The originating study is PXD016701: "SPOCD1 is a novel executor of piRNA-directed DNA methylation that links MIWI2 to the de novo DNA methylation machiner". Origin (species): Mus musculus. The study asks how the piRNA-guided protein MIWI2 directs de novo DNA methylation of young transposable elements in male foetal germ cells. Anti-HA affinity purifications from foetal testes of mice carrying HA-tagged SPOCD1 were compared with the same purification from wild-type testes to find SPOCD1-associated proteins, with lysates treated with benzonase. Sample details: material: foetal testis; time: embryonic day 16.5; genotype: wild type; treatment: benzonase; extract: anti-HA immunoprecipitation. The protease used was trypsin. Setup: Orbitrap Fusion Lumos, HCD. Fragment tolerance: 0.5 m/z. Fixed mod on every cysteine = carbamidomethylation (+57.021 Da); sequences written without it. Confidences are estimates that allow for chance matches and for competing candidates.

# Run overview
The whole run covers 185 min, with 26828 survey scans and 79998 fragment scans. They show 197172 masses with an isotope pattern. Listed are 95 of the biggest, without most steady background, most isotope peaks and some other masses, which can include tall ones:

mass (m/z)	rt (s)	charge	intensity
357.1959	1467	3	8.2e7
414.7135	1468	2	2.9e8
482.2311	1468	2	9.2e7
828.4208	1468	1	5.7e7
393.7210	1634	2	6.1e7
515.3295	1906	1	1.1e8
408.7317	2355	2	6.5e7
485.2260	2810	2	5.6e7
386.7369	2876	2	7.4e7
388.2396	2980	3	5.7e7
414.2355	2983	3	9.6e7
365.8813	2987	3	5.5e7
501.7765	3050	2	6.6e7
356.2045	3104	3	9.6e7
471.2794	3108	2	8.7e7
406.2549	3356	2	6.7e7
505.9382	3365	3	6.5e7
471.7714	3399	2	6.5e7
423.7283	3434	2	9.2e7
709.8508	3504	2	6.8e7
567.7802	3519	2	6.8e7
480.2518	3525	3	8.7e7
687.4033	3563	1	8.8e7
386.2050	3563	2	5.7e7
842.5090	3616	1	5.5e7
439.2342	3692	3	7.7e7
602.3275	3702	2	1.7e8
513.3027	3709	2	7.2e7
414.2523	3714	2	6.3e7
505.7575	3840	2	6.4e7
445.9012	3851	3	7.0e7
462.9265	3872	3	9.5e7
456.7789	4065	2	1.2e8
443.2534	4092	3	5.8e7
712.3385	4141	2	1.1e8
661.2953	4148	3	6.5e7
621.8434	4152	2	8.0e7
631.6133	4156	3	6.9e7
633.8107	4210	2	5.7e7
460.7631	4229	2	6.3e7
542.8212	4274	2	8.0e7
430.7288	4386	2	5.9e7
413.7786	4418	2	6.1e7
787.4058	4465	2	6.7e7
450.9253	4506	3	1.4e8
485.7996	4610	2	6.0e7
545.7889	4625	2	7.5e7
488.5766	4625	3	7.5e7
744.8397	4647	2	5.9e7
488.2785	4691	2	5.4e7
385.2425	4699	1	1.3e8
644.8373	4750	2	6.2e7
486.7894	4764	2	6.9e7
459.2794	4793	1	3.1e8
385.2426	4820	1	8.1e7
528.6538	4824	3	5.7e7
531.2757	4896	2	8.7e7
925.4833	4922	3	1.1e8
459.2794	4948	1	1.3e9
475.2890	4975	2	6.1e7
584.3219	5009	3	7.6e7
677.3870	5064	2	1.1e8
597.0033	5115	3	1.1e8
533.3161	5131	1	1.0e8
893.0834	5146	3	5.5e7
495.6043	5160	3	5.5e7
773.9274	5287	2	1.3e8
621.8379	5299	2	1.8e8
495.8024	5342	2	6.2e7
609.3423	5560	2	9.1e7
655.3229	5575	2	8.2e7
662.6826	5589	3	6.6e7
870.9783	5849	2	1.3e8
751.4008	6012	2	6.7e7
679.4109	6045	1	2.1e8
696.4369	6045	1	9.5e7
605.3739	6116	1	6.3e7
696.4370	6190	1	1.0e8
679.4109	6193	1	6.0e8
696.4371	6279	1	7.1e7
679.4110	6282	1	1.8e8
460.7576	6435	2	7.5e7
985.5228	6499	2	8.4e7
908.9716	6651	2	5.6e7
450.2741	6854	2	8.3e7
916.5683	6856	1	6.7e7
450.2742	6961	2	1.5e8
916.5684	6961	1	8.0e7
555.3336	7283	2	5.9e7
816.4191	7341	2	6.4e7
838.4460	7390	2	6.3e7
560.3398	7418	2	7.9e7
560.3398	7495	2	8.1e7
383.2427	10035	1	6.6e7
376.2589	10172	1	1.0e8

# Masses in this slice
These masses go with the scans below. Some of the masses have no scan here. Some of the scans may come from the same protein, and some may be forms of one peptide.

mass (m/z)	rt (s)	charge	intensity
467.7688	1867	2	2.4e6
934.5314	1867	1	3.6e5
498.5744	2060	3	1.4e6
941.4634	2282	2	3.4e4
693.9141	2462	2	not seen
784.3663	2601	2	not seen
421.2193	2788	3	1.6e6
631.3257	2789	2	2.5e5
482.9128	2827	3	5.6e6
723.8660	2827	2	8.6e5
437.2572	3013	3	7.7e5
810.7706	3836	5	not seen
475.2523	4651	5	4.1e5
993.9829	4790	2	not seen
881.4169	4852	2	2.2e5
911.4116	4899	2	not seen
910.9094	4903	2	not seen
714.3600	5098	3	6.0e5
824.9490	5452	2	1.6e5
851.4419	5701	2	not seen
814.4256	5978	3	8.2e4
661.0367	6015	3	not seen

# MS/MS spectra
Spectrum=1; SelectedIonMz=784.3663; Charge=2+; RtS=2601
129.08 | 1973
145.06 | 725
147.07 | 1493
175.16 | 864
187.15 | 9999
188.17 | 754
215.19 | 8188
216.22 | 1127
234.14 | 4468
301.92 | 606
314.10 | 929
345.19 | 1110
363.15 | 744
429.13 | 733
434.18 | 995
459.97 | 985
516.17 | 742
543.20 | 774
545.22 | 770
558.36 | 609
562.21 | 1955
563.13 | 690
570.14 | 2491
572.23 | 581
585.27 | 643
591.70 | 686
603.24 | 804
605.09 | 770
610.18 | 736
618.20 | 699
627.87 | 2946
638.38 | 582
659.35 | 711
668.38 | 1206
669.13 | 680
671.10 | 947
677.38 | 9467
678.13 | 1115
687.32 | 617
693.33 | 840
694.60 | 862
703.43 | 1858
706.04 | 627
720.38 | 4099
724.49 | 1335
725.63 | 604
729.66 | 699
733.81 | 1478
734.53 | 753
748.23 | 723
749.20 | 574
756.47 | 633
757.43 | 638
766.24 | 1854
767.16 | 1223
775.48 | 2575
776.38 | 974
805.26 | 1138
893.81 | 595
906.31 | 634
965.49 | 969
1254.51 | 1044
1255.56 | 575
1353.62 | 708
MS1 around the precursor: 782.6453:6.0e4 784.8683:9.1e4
Putative peptide: TLVDSSCKDQAESK - very high
Source protein: Melanoma-associated antigen B4 (Mageb4, A2A9R3)
Fragment assignments: 129.08 -> y1-H2O | 147.07 -> y1 | 187.15 -> a2 | 215.19 -> b2 | 234.14 -> y2 | 314.10 -> b3 | 345.19 -> y3-H2O | 363.15 -> y3 | 429.13 -> b4 | 434.18 -> y4 | 516.17 -> b5 | 545.22 -> y5-NH3 | 562.21 -> y5 | 563.13 -> y5 isotope | 570.14 -> y10++ | 585.27 -> b6-H2O | 603.24 -> b6 | 627.87 -> y11++ | 659.35 -> y6-H2O | 677.38 -> y6 or y12++ | 733.81 -> y13++ | 775.48 -> prec-H2O++ | 805.26 -> y7 | 965.49 -> y8 | 1254.51 -> y11 | 1255.56 -> y11 isotope | 1353.62 -> y12

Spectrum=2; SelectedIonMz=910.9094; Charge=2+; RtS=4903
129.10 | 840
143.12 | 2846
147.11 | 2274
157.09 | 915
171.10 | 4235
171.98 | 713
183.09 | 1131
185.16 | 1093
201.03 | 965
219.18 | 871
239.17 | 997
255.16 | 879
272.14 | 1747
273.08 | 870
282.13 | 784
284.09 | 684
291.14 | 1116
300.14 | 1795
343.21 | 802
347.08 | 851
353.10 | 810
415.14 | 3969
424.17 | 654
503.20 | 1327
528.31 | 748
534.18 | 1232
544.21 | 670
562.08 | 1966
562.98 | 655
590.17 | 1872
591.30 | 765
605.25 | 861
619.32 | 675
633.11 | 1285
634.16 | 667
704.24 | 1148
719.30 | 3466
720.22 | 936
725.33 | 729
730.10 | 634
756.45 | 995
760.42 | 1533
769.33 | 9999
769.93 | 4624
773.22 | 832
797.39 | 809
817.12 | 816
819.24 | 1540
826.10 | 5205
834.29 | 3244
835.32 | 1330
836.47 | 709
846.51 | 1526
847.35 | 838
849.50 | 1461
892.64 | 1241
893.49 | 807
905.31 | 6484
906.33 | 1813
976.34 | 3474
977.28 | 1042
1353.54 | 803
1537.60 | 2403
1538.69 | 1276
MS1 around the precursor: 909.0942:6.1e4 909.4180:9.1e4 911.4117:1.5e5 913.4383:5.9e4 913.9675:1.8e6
Putative peptide: AVLPSDDFAADESCAPR - very high
Source protein: KICSTOR complex protein SZT2 (Szt2, A2A9C3)
Fragment assignments: 143.12 -> a2 | 157.09 -> y1-H2O | 171.10 -> b2 | 255.16 -> y2-NH3 | 272.14 -> y2 | 284.09 -> b3 | 343.21 -> y3 | 503.20 -> y4 | 590.17 -> y5 | 591.30 -> y5 isotope | 719.30 -> y6 | 720.22 -> y6 isotope | 760.42 -> y14-H2O++ | 769.33 -> y14++ | 826.10 -> y15++ | 834.29 -> y7 | 835.32 -> y7 isotope | 905.31 -> y8 | 906.33 -> y8 isotope | 976.34 -> y9 | 977.28 -> y9 isotope | 1353.54 -> y12 | 1537.60 -> y14 | 1538.69 -> y14 isotope

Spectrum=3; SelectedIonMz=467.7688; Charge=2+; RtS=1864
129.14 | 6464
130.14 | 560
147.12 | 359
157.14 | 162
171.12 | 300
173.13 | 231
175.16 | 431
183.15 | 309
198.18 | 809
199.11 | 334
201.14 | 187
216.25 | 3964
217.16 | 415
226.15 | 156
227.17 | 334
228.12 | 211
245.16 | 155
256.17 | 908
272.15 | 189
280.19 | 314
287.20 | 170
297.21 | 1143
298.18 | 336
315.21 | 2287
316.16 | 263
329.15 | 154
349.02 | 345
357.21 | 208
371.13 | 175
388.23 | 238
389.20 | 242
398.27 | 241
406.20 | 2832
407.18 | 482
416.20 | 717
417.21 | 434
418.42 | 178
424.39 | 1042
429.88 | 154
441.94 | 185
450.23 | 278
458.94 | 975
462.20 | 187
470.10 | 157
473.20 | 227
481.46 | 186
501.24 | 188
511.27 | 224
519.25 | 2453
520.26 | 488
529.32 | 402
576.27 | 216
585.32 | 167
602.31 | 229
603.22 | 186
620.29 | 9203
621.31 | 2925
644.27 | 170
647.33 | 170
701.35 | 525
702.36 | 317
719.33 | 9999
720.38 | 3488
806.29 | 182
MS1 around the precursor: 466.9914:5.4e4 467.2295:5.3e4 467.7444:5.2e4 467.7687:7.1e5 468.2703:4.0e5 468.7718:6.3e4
Putative peptide: SKVTLGSSR - very high
Source protein: Melanoma-associated antigen B4 (Mageb4, A2A9R3)
Fragment assignments: 175.16 -> y1 | 198.18 -> b2-H2O | 216.25 -> b2 | 256.17 -> b5-H2O++ | 297.21 -> b3-H2O | 315.21 -> b3 | 349.02 -> y3 | 389.20 -> y4-NH3 | 398.27 -> b4-H2O | 406.20 -> y4 | 407.18 -> y4 isotope | 416.20 -> b4 | 424.39 -> y8++ | 458.94 -> prec-H2O++ | 511.27 -> b5-H2O | 519.25 -> y5 | 520.26 -> y5 isotope | 529.32 -> b5 | 602.31 -> y6-H2O | 620.29 -> y6 | 621.31 -> y6 isotope | 701.35 -> y7-H2O | 719.33 -> y7 | 720.38 -> y7 isotope

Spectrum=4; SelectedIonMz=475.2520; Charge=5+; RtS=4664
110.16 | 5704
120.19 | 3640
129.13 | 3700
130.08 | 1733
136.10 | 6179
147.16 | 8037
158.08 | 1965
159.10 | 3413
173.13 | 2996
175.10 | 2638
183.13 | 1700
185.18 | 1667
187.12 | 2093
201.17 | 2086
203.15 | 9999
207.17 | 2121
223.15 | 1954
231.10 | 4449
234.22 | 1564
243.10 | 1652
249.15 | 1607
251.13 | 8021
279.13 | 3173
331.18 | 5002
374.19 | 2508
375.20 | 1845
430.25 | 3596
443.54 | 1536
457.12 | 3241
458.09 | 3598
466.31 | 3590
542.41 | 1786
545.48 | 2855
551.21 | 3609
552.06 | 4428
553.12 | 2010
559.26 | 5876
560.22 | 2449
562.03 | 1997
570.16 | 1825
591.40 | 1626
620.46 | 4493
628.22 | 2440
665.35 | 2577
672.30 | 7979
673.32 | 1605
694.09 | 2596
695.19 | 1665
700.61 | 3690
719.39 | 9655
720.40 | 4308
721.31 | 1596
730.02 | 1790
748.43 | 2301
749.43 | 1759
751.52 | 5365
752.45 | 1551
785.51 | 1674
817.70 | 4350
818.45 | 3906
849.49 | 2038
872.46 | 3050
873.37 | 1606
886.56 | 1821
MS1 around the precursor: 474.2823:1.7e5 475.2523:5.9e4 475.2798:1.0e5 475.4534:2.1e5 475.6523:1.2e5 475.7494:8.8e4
Putative peptide: no peptide assigned

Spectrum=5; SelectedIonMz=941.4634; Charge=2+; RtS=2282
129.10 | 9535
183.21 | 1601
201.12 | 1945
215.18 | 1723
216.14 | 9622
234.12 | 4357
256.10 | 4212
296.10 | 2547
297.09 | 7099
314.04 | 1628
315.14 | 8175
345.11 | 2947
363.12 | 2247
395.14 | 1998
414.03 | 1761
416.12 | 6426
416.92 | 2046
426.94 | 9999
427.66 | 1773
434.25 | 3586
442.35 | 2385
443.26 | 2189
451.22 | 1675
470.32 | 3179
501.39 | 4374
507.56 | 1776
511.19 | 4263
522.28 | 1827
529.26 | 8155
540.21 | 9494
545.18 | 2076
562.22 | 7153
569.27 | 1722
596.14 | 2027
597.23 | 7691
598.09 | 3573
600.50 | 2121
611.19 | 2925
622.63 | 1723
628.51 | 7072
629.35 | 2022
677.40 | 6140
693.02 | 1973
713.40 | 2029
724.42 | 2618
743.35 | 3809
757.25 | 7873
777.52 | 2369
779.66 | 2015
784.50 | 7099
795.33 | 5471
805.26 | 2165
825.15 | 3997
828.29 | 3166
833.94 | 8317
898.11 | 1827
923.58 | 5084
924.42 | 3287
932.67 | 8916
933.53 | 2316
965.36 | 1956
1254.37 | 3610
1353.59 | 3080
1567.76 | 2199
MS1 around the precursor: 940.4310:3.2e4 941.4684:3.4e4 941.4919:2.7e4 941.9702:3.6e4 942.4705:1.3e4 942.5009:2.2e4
Relative to scan 1, this peptide measures about 314.19 Da heavier. Shared peaks include scan 1's y2, y3, y4, y5, y7, y8, y11 and y12. Shifted by that mass, divided by the ion's charge: scan 1's b2 to 529.26 (b5 here), b3 to 628.51 (b6 here), b4 to 743.35 (b7 here), y11++ to 784.50 (y14++ here).
Putative peptide: SKVTLVDSSCKDQAESK - very high
Source protein: Melanoma-associated antigen B4 (Mageb4, A2A9R3)
Fragment assignments: 129.10 -> y1-H2O | 216.14 -> b2 | 234.12 -> y2 | 297.09 -> b3-H2O | 315.14 -> b3 | 345.11 -> y3-H2O | 363.12 -> y3 | 416.12 -> b4 | 434.25 -> y4 | 511.19 -> b5-H2O | 529.26 -> b5 | 545.18 -> y5-NH3 | 562.22 -> y5 | 600.50 -> a6 | 611.19 -> b6-NH3 | 628.51 -> b6 | 629.35 -> b6 isotope | 677.40 -> y6 or y12++ | 743.35 -> b7 | 784.50 -> y14++ | 805.26 -> y7 | 833.94 -> y15++ | 898.11 -> y16++ | 932.67 -> prec-H2O++ | 965.36 -> y8 | 1254.37 -> y11 | 1353.59 -> y12 | 1567.76 -> y14

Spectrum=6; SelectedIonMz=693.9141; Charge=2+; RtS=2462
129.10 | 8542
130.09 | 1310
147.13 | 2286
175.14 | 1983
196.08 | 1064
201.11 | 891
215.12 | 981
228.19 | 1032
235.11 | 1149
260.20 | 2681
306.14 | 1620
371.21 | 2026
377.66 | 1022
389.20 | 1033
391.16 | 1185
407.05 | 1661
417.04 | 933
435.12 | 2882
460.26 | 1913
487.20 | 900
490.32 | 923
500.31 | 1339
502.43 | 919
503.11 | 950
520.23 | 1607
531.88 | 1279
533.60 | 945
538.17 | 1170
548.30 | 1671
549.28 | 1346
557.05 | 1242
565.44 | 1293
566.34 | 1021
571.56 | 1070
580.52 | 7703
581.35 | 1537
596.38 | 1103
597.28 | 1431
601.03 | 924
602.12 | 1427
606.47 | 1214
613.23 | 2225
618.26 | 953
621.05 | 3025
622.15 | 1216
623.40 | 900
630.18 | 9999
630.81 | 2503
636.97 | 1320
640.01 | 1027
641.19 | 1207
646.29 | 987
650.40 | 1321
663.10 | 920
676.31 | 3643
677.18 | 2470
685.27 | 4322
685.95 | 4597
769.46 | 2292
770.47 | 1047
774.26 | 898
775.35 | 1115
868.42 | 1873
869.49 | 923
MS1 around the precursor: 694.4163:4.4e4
Putative peptide: KVYQVRPQLQK - very high
Source protein: E3 ubiquitin/ISG15 ligase TRIM25 (Trim25, Q61510)
Fragment assignments: 129.10 -> y1-H2O | 147.13 -> y1 | 228.19 -> b2 | 371.21 -> y3-NH3 | 391.16 -> b3 | 580.52 -> y9++ | 613.23 -> y5 | 618.26 -> b5 | 621.05 -> b10++ | 630.18 -> y10++ | 685.27 -> prec-H2O++ | 769.46 -> y6 | 770.47 -> y6 isotope | 868.42 -> y7 | 869.49 -> y7 isotope

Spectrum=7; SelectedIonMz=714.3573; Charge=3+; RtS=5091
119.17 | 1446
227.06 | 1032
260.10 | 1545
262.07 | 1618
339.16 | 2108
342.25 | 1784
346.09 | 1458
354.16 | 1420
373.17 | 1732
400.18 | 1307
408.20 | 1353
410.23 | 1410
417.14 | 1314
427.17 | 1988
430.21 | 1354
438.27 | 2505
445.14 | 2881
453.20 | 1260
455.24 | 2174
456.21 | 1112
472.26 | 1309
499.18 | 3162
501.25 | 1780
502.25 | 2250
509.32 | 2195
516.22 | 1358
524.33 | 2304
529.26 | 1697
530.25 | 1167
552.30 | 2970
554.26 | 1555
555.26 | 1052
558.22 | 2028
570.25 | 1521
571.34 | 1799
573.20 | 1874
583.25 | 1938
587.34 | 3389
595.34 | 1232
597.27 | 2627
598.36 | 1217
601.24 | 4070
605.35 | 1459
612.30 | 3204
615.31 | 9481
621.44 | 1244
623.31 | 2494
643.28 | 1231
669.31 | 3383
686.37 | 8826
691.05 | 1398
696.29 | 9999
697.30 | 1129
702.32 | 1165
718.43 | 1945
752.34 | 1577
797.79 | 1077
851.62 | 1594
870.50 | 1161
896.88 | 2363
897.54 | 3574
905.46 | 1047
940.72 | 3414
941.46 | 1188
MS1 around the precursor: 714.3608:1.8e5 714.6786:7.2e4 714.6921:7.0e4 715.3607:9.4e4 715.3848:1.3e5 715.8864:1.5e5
Putative peptide: TCSPTTLSQASADLEYKLR - very low
Source protein: E3 ubiquitin/ISG15 ligase TRIM25 (Trim25, Q61510), if the peptide is right
Fragment assignments: 262.07 -> b2 | 524.33 -> b10++ | 529.26 -> b5-H2O | 583.25 -> y10++ | 691.05 -> y12++ | 896.88 -> y16++ | 940.72 -> y17++

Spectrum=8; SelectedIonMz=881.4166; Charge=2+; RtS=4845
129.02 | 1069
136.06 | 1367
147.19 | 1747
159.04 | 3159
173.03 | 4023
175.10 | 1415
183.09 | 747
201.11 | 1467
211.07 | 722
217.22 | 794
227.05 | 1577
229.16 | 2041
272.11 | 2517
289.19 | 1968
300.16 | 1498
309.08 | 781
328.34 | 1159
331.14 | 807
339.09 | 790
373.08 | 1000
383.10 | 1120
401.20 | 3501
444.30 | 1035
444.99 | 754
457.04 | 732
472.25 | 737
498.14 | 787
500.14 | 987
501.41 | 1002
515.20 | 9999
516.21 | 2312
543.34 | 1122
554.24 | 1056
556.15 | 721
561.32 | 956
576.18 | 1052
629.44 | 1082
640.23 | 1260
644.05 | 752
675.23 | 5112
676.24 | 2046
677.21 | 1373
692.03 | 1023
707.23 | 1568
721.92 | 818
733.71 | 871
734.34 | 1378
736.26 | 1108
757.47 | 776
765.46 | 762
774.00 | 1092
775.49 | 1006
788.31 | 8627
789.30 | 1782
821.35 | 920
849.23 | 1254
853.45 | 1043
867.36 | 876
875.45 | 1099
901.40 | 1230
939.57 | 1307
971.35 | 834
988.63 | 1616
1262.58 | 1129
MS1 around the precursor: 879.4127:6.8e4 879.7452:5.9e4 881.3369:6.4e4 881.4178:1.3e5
Putative peptide: TAVEVCNSILCPENR - very high
Source protein: Transcription elongation factor, mitochondrial (Tefm, Q5SSK3)
Fragment assignments: 173.03 -> b2 | 175.10 -> y1 | 272.11 -> b3 | 289.19 -> y2 | 373.08 -> a4 | 383.10 -> b4-H2O | 401.20 -> b4 | 472.25 -> a5 | 498.14 -> y4-NH3 | 500.14 -> b5 | 515.20 -> y4 | 516.21 -> y4 isotope | 675.23 -> y5 | 676.24 -> y5 isotope | 757.47 -> b7-NH3 | 788.31 -> y6 | 789.30 -> y6 isotope | 901.40 -> y7 | 1262.58 -> y10

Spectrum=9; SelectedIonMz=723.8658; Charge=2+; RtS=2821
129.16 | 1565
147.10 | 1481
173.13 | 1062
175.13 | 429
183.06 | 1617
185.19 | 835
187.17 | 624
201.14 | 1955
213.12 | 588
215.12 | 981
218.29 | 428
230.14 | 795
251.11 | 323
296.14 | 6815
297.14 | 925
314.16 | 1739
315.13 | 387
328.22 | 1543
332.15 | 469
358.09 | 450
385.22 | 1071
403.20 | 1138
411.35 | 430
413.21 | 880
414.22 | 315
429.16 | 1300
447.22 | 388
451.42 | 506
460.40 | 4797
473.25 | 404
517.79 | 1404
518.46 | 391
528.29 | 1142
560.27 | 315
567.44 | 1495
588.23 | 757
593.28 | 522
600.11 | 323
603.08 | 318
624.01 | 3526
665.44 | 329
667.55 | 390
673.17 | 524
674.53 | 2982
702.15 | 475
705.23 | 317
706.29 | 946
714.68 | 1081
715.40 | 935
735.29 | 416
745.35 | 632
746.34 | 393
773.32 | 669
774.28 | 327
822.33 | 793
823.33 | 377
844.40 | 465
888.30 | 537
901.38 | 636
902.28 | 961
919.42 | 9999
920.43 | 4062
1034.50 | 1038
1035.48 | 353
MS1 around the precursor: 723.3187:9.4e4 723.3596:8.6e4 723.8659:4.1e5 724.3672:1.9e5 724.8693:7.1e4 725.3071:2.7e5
Putative peptide: VTLVDPSCKDNAK - very high
Source protein: Melanoma-associated antigen B4 (Mageb4, A2A9R3)
Fragment assignments: 129.16 -> y1-H2O | 147.10 -> y1 | 173.13 -> a2 | 183.06 -> b2-H2O | 201.14 -> b2 | 296.14 -> b3-H2O | 314.16 -> b3 | 332.15 -> y3 | 385.22 -> a4 | 413.21 -> b4 | 414.22 -> b4 isotope | 429.16 -> y4-H2O | 447.22 -> y4 | 460.40 -> y8++ | 517.79 -> y9++ | 528.29 -> b5 | 567.44 -> y10++ | 624.01 -> y11++ | 674.53 -> y12++ | 714.68 -> prec-H2O++ | 735.29 -> y6 | 822.33 -> y7 | 823.33 -> y7 isotope | 844.40 -> a8 | 901.38 -> y8-H2O | 919.42 -> y8 | 920.43 -> y8 isotope | 1034.50 -> y9 | 1035.48 -> y9 isotope

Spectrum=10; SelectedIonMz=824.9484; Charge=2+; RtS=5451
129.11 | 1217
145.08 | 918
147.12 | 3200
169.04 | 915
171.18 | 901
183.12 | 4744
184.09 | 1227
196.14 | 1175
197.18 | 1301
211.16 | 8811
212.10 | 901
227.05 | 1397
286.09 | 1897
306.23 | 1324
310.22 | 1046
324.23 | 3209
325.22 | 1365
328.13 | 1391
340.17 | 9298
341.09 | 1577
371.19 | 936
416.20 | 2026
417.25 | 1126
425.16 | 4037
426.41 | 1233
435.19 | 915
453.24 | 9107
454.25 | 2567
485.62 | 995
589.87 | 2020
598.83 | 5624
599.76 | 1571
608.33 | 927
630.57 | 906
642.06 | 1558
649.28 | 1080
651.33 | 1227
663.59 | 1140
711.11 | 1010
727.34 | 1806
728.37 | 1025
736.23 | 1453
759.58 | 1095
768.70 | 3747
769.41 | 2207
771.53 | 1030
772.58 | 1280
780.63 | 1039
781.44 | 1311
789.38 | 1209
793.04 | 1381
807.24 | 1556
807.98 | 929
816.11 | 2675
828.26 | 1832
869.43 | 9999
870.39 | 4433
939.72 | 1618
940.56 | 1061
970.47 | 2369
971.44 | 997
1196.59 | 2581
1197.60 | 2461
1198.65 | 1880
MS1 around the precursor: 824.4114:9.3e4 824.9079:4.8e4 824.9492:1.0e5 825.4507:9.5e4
Putative peptide: LPLEPETPGSLVGSPR - very high
Source protein: KICSTOR complex protein SZT2 (Szt2, A2A9C3)
Fragment assignments: 183.12 -> a2 | 211.16 -> b2 | 306.23 -> b3-H2O | 324.23 -> b3 | 416.20 -> y4 | 425.16 -> a4 | 435.19 -> b4-H2O | 453.24 -> b4 | 454.25 -> b4 isotope | 598.83 -> y12++ | 651.33 -> a6 | 663.59 -> y13++ | 768.70 -> y15++ | 816.11 -> prec-H2O++ | 869.43 -> y9 | 870.39 -> y9 isotope | 970.47 -> y10 | 971.44 -> y10 isotope | 1196.59 -> y12 | 1197.60 -> y12 isotope

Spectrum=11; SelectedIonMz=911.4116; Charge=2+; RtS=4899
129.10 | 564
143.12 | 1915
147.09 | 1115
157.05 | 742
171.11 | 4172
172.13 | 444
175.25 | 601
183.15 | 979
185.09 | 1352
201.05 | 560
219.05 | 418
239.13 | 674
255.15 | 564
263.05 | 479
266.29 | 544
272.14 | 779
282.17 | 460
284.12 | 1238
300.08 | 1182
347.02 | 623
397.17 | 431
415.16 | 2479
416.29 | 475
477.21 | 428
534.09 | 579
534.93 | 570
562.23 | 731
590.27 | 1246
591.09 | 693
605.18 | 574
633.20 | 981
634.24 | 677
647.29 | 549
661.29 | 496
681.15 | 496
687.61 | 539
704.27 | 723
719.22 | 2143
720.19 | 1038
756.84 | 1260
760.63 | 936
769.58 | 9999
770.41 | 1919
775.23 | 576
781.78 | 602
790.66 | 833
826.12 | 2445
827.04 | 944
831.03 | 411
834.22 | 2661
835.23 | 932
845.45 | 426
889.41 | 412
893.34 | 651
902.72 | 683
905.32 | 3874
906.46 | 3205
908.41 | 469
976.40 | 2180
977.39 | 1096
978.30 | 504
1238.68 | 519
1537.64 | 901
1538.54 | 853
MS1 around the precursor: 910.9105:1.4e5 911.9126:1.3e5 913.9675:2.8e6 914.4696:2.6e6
Putative peptide: AVLPSDDFAADESCAPR isolated at M+1 - very high
Source protein: KICSTOR complex protein SZT2 (Szt2, A2A9C3)
Fragment assignments: 143.12 -> a2 | 157.05 -> y1-H2O | 171.11 -> b2 | 175.25 -> y1 | 255.15 -> y2-NH3 | 266.29 -> b3-H2O | 272.14 -> y2 | 284.12 -> b3 | 562.23 -> y10++ | 590.27 -> y5 | 719.22 -> y6 | 720.19 -> y6 isotope | 769.58 -> y14++ | 826.12 -> y15++ | 834.22 -> y7 | 835.23 -> y7 isotope | 845.45 -> b8 | 905.32 -> y8 | 976.40 -> y9 | 977.39 -> y9 isotope | 1537.64 -> y14 | 1538.54 -> y14 isotope

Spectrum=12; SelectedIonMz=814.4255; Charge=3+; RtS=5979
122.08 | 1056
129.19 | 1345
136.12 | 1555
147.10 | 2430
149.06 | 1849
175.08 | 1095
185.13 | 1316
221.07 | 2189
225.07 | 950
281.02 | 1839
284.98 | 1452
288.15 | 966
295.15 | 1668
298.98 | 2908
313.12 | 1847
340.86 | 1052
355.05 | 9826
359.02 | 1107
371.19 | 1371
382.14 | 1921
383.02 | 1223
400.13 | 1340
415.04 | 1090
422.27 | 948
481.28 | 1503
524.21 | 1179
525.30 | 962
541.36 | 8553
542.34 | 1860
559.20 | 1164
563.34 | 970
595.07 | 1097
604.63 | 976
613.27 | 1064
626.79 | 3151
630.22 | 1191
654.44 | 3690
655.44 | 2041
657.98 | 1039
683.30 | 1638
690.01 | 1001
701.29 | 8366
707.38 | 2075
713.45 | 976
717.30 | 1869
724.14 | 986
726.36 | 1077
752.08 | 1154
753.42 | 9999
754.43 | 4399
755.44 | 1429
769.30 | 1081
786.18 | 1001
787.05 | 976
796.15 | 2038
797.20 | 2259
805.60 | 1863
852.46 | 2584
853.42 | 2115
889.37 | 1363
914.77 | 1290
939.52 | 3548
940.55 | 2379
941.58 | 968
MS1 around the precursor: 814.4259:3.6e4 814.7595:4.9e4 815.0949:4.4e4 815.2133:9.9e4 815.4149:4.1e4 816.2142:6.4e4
Putative peptide: AGNSTQASGDSTLPSQSVVIPGVLR - very high
Source protein: KICSTOR complex protein SZT2 (Szt2, A2A9C3)
Fragment assignments: 175.08 -> y1 | 225.07 -> b3-H2O | 288.15 -> y2 | 313.12 -> b4-NH3 | 541.36 -> y5 | 542.34 -> y5 isotope | 559.20 -> b6 | 626.79 -> y12++ | 630.22 -> b7 | 654.44 -> y6 | 655.44 -> y6 isotope | 717.30 -> b8 | 752.08 -> b16++ | 753.42 -> y7 | 754.43 -> y7 isotope | 852.46 -> y8 | 889.37 -> b10 | 939.52 -> y9 | 940.55 -> y9 isotope

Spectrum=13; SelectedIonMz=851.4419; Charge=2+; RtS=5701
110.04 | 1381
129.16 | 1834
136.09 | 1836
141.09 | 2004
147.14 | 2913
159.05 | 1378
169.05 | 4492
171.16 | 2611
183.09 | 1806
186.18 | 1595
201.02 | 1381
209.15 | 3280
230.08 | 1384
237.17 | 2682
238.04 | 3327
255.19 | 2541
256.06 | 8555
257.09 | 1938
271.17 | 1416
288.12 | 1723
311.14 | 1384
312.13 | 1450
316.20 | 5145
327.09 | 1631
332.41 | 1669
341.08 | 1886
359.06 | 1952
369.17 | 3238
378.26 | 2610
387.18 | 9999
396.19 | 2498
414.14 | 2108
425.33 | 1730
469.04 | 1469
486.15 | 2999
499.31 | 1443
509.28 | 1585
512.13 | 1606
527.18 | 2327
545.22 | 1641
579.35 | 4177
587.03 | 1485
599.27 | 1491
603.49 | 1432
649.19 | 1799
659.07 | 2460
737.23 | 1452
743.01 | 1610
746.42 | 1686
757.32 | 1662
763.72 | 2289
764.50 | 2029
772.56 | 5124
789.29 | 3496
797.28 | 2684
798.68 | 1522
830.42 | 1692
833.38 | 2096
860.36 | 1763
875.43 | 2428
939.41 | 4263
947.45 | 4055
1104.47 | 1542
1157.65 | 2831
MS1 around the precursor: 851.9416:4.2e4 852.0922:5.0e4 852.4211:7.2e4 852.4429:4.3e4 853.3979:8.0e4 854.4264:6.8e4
Putative peptide: SAPASMPISAGELETLK - very high
Source protein: KICSTOR complex protein SZT2 (Szt2, A2A9C3)
Fragment assignments: 141.09 -> b2-H2O | 147.14 -> y1 | 159.05 -> b2 | 238.04 -> b3-H2O | 256.06 -> b3 | 327.09 -> b4 | 396.19 -> b5-H2O | 414.14 -> b5 | 527.18 -> b6-H2O | 545.22 -> b6 | 579.35 -> y11++ | 603.49 -> y5 | 737.23 -> b8-H2O | 772.56 -> y15++ | 789.29 -> y7 | 860.36 -> y8 | 947.45 -> y9 | 1157.65 -> y11

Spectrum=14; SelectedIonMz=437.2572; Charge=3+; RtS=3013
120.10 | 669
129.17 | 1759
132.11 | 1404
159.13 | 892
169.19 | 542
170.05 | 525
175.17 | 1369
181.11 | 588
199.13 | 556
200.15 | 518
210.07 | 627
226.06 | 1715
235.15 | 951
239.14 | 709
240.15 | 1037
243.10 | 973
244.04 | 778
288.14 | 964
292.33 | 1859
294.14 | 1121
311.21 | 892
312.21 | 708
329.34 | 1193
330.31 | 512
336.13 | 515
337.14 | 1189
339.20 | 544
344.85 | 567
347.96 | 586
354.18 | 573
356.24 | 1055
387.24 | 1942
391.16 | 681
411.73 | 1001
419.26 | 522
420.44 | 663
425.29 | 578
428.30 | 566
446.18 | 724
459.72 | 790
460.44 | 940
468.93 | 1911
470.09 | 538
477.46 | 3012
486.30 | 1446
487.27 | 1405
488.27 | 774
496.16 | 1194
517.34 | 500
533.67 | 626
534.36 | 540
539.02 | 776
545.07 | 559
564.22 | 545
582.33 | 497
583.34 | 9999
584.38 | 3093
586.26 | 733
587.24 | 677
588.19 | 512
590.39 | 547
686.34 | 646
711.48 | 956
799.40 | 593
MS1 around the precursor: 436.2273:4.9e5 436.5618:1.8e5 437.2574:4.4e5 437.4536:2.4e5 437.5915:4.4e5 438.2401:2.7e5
Putative peptide: RSEPQQPVLKK - very high
Source protein: WD repeat domain 97 (Wdr97, A0A140LHH9)
Fragment assignments: 129.17 -> a1 or y1-H2O | 226.06 -> b2-H2O | 356.24 -> b3-NH3 or y9+++ | 582.33 -> b10++

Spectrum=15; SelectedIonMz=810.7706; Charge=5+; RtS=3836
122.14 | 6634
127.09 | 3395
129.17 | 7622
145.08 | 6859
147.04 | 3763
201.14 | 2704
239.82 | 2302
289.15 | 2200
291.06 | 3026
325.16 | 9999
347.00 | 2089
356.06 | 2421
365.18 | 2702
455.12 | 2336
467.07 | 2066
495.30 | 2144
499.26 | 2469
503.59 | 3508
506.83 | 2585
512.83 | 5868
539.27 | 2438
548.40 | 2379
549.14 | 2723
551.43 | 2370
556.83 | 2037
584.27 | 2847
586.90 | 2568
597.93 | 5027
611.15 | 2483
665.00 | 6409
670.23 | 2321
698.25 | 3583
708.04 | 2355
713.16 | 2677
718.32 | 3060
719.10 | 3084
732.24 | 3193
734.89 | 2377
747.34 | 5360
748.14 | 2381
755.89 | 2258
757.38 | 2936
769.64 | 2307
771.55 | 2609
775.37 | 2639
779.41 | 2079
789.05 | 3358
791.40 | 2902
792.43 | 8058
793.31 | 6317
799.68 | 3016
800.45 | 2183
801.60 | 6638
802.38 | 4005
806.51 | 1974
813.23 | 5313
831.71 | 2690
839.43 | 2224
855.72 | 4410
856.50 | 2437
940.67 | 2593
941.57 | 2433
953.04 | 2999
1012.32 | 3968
Putative peptide: GAKPNDPGSAEAVEGSKPEEVGSEQGDSVLDAQDGDDHVR isolated at M+1 - high
Source protein: DNA helicase B (Helb, Q6NVF4)
Fragment assignments: 129.17 -> b3++ or b2 | 506.83 -> y9++ | 512.83 -> b11++ | 548.40 -> b12++ | 597.93 -> b13++ | 670.23 -> y12++ | 698.25 -> y6 | 732.24 -> b23+++ | 771.55 -> y14++ | 813.23 -> y7 | 1012.32 -> y9

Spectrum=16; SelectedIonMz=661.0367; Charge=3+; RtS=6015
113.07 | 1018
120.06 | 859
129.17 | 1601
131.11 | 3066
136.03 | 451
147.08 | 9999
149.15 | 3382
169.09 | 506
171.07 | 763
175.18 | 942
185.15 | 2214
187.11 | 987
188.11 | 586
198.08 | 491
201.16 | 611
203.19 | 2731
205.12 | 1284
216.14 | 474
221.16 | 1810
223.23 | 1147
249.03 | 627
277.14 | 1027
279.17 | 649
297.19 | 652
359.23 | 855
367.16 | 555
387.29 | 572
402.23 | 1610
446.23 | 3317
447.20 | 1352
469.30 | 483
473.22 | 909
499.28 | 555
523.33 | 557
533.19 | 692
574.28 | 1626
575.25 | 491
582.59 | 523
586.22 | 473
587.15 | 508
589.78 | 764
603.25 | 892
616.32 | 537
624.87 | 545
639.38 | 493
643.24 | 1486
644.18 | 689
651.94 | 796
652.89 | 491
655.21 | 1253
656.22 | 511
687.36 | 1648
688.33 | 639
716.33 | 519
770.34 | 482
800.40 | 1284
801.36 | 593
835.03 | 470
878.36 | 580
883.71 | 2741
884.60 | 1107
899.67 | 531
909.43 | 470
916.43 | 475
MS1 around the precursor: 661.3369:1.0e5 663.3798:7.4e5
Putative peptide: QSPAGVDKAVEVLLTAPTGK - very high
Source protein: DNA helicase B (Helb, Q6NVF4)
Fragment assignments: 147.08 -> y1 | 187.11 -> y2-NH3 | 198.08 -> b2-H2O | 216.14 -> b2 | 221.16 -> b5++ | 367.16 -> b4-NH3 | 402.23 -> y4 | 473.22 -> y5 | 574.28 -> y6 | 575.25 -> y6 isotope | 687.36 -> y7 | 688.33 -> y7 isotope | 800.40 -> y8 | 801.36 -> y8 isotope | 835.03 -> y17++ | 883.71 -> y18++

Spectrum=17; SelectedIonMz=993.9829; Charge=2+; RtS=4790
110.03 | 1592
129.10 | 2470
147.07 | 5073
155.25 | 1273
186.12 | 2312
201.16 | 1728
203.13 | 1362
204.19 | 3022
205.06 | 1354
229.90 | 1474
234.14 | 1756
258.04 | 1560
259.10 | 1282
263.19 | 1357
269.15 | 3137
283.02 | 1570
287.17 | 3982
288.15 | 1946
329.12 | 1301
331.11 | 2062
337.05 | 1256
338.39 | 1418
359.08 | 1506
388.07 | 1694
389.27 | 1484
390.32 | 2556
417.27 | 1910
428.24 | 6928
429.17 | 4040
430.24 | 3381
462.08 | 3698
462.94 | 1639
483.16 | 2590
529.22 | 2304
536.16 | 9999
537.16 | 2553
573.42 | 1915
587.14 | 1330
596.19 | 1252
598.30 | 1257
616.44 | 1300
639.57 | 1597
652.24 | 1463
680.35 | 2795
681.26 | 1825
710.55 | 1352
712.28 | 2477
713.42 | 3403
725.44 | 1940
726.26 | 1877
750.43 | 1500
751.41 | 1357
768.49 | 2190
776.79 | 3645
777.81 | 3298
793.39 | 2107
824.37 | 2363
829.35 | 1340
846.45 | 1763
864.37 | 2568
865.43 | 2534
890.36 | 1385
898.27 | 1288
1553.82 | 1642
Putative peptide: ANTFPCTPVSGEPVTPPSK isolated at M+1 - very high
Source protein: KICSTOR complex protein SZT2 (Szt2, A2A9C3)
Fragment assignments: 129.10 -> y1-H2O | 147.07 -> y1 | 186.12 -> b2 | 234.14 -> y2 | 269.15 -> b3-H2O | 287.17 -> b3 | 331.11 -> y3 | 417.27 -> b4-NH3 | 428.24 -> y4 | 529.22 -> y5 | 598.30 -> y12++ | 725.44 -> y7 | 776.79 -> y15++

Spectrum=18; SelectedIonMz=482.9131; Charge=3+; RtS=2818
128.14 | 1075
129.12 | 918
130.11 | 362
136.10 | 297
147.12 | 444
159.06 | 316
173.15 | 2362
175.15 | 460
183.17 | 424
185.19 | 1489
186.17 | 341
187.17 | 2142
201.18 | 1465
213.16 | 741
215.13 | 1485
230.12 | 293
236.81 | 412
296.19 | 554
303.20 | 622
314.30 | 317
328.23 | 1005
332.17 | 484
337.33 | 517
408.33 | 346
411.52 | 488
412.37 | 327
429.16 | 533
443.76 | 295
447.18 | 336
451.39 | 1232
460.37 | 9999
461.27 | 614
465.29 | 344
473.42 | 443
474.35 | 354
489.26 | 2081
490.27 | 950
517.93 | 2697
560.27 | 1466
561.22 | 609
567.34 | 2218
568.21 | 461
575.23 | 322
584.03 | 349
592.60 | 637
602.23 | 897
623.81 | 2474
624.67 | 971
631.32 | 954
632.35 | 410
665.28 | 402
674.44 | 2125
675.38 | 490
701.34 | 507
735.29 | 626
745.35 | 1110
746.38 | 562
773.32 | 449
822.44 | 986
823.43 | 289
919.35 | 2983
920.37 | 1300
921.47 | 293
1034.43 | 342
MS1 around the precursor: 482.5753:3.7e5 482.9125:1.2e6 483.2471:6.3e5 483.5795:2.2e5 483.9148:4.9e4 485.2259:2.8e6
Same neutral mass as scan 9, in a different charge state and at about the same time. Recurring here: scan 9's y7, y8, y8++, y9, y9++, y10++, y11++ and y12++.
Putative peptide: VTLVDPSCKDNAK - very high
Source protein: Melanoma-associated antigen B4 (Mageb4, A2A9R3)
Fragment assignments: 147.12 -> y1 | 173.15 -> a2 | 183.17 -> b2-H2O | 201.18 -> b2 | 296.19 -> b3-H2O | 332.17 -> y3 | 429.16 -> y4-H2O | 447.18 -> y4 | 451.39 -> y8-H2O++ | 460.37 -> y8++ | 517.93 -> y9++ | 567.34 -> y10++ | 575.23 -> y5 | 623.81 -> y11++ | 674.44 -> y12++ | 735.29 -> y6 | 822.44 -> y7 | 823.43 -> y7 isotope | 919.35 -> y8 | 920.37 -> y8 isotope | 1034.43 -> y9

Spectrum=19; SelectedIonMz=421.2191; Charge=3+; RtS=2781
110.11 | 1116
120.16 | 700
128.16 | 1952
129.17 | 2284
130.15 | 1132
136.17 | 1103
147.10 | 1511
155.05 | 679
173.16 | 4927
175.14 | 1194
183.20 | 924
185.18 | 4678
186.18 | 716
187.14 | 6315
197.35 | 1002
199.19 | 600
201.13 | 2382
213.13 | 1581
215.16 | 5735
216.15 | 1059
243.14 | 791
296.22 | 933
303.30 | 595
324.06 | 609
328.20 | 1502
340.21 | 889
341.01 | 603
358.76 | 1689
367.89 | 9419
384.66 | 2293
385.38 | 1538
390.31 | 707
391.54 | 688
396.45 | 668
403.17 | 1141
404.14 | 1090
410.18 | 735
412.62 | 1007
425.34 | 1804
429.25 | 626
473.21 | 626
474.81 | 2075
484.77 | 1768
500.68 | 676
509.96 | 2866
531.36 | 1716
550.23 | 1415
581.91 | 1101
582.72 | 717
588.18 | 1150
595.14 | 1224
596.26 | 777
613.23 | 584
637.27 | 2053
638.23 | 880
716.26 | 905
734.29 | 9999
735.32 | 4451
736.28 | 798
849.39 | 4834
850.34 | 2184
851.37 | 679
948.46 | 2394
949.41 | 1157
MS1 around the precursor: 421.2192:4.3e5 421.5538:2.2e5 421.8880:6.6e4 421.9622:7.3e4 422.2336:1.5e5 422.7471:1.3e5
Putative peptide: VTLVDPSCKDK - very high
Source protein: Melanoma-associated antigen B4 (Mageb4, A2A9R3)
Fragment assignments: 129.17 -> y1-H2O | 147.10 -> y1 | 173.16 -> a2 | 183.20 -> b2-H2O | 201.13 -> b2 | 213.13 -> y5+++ | 296.22 -> b3-H2O | 358.76 -> y6-H2O++ | 367.89 -> y6++ | 390.31 -> y3 | 425.34 -> y7++ | 474.81 -> y8++ | 500.68 -> b9++ | 531.36 -> y9++ | 550.23 -> y4 | 581.91 -> y10++ | 637.27 -> y5 | 638.23 -> y5 isotope | 734.29 -> y6 | 735.32 -> y6 isotope | 849.39 -> y7 | 850.34 -> y7 isotope | 948.46 -> y8 | 949.41 -> y8 isotope

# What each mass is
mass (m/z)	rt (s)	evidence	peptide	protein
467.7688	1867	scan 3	SKVTLGSSR	Mageb4
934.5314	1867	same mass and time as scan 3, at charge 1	SKVTLGSSR	Mageb4
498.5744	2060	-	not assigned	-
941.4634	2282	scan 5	SKVTLVDSSCKDQAESK	Mageb4
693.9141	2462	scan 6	KVYQVRPQLQK	Trim25
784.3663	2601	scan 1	TLVDSSCKDQAESK	Mageb4
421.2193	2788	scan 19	VTLVDPSCKDK	Mageb4
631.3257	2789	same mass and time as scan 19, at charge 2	VTLVDPSCKDK	Mageb4
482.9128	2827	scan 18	VTLVDPSCKDNAK	Mageb4
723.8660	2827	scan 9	VTLVDPSCKDNAK	Mageb4
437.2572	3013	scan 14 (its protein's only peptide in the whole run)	RSEPQQPVLKK	Wdr97 (rests on one peptide)
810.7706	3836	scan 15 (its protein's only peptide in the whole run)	GAKPNDPGSAEAVEGSKPEEVGSEQGDSVLDAQDGDDHVR isolated at M+1	Helb (rests on one peptide)
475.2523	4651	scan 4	not assigned	-
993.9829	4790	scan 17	ANTFPCTPVSGEPVTPPSK isolated at M+1	Szt2
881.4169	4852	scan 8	TAVEVCNSILCPENR	Tefm
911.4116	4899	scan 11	AVLPSDDFAADESCAPR isolated at M+1	Szt2
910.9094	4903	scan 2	AVLPSDDFAADESCAPR	Szt2
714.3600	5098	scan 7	TCSPTTLSQASADLEYKLR (only a guess)	Trim25, if the peptide is right
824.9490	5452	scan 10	LPLEPETPGSLVGSPR	Szt2
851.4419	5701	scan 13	SAPASMPISAGELETLK	Szt2
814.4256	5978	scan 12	AGNSTQASGDSTLPSQSVVIPGVLR	Szt2
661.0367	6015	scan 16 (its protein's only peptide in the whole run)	QSPAGVDKAVEVLLTAPTGK	Helb (rests on one peptide)

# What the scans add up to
- Scans 1, 3, 5, 9, 18 and 19: 5 peptides of Melanoma-associated antigen B4 (Mageb4, A2A9R3). These scans cover residues 351-389 and 456-466 of its 556 residues.
- Scans 2, 10, 11, 12, 13 and 17: 5 peptides of KICSTOR complex protein SZT2 (Szt2, A2A9C3). These scans cover residues 1087-1111, 2005-2021, 2419-2437, 2824-2840 and 3217-3232 of its 3431 residues.
- Scans 15 and 16: 2 peptides of DNA helicase B (Helb, Q6NVF4). These scans cover residues 380-419 and 504-523 of its 1074 residues.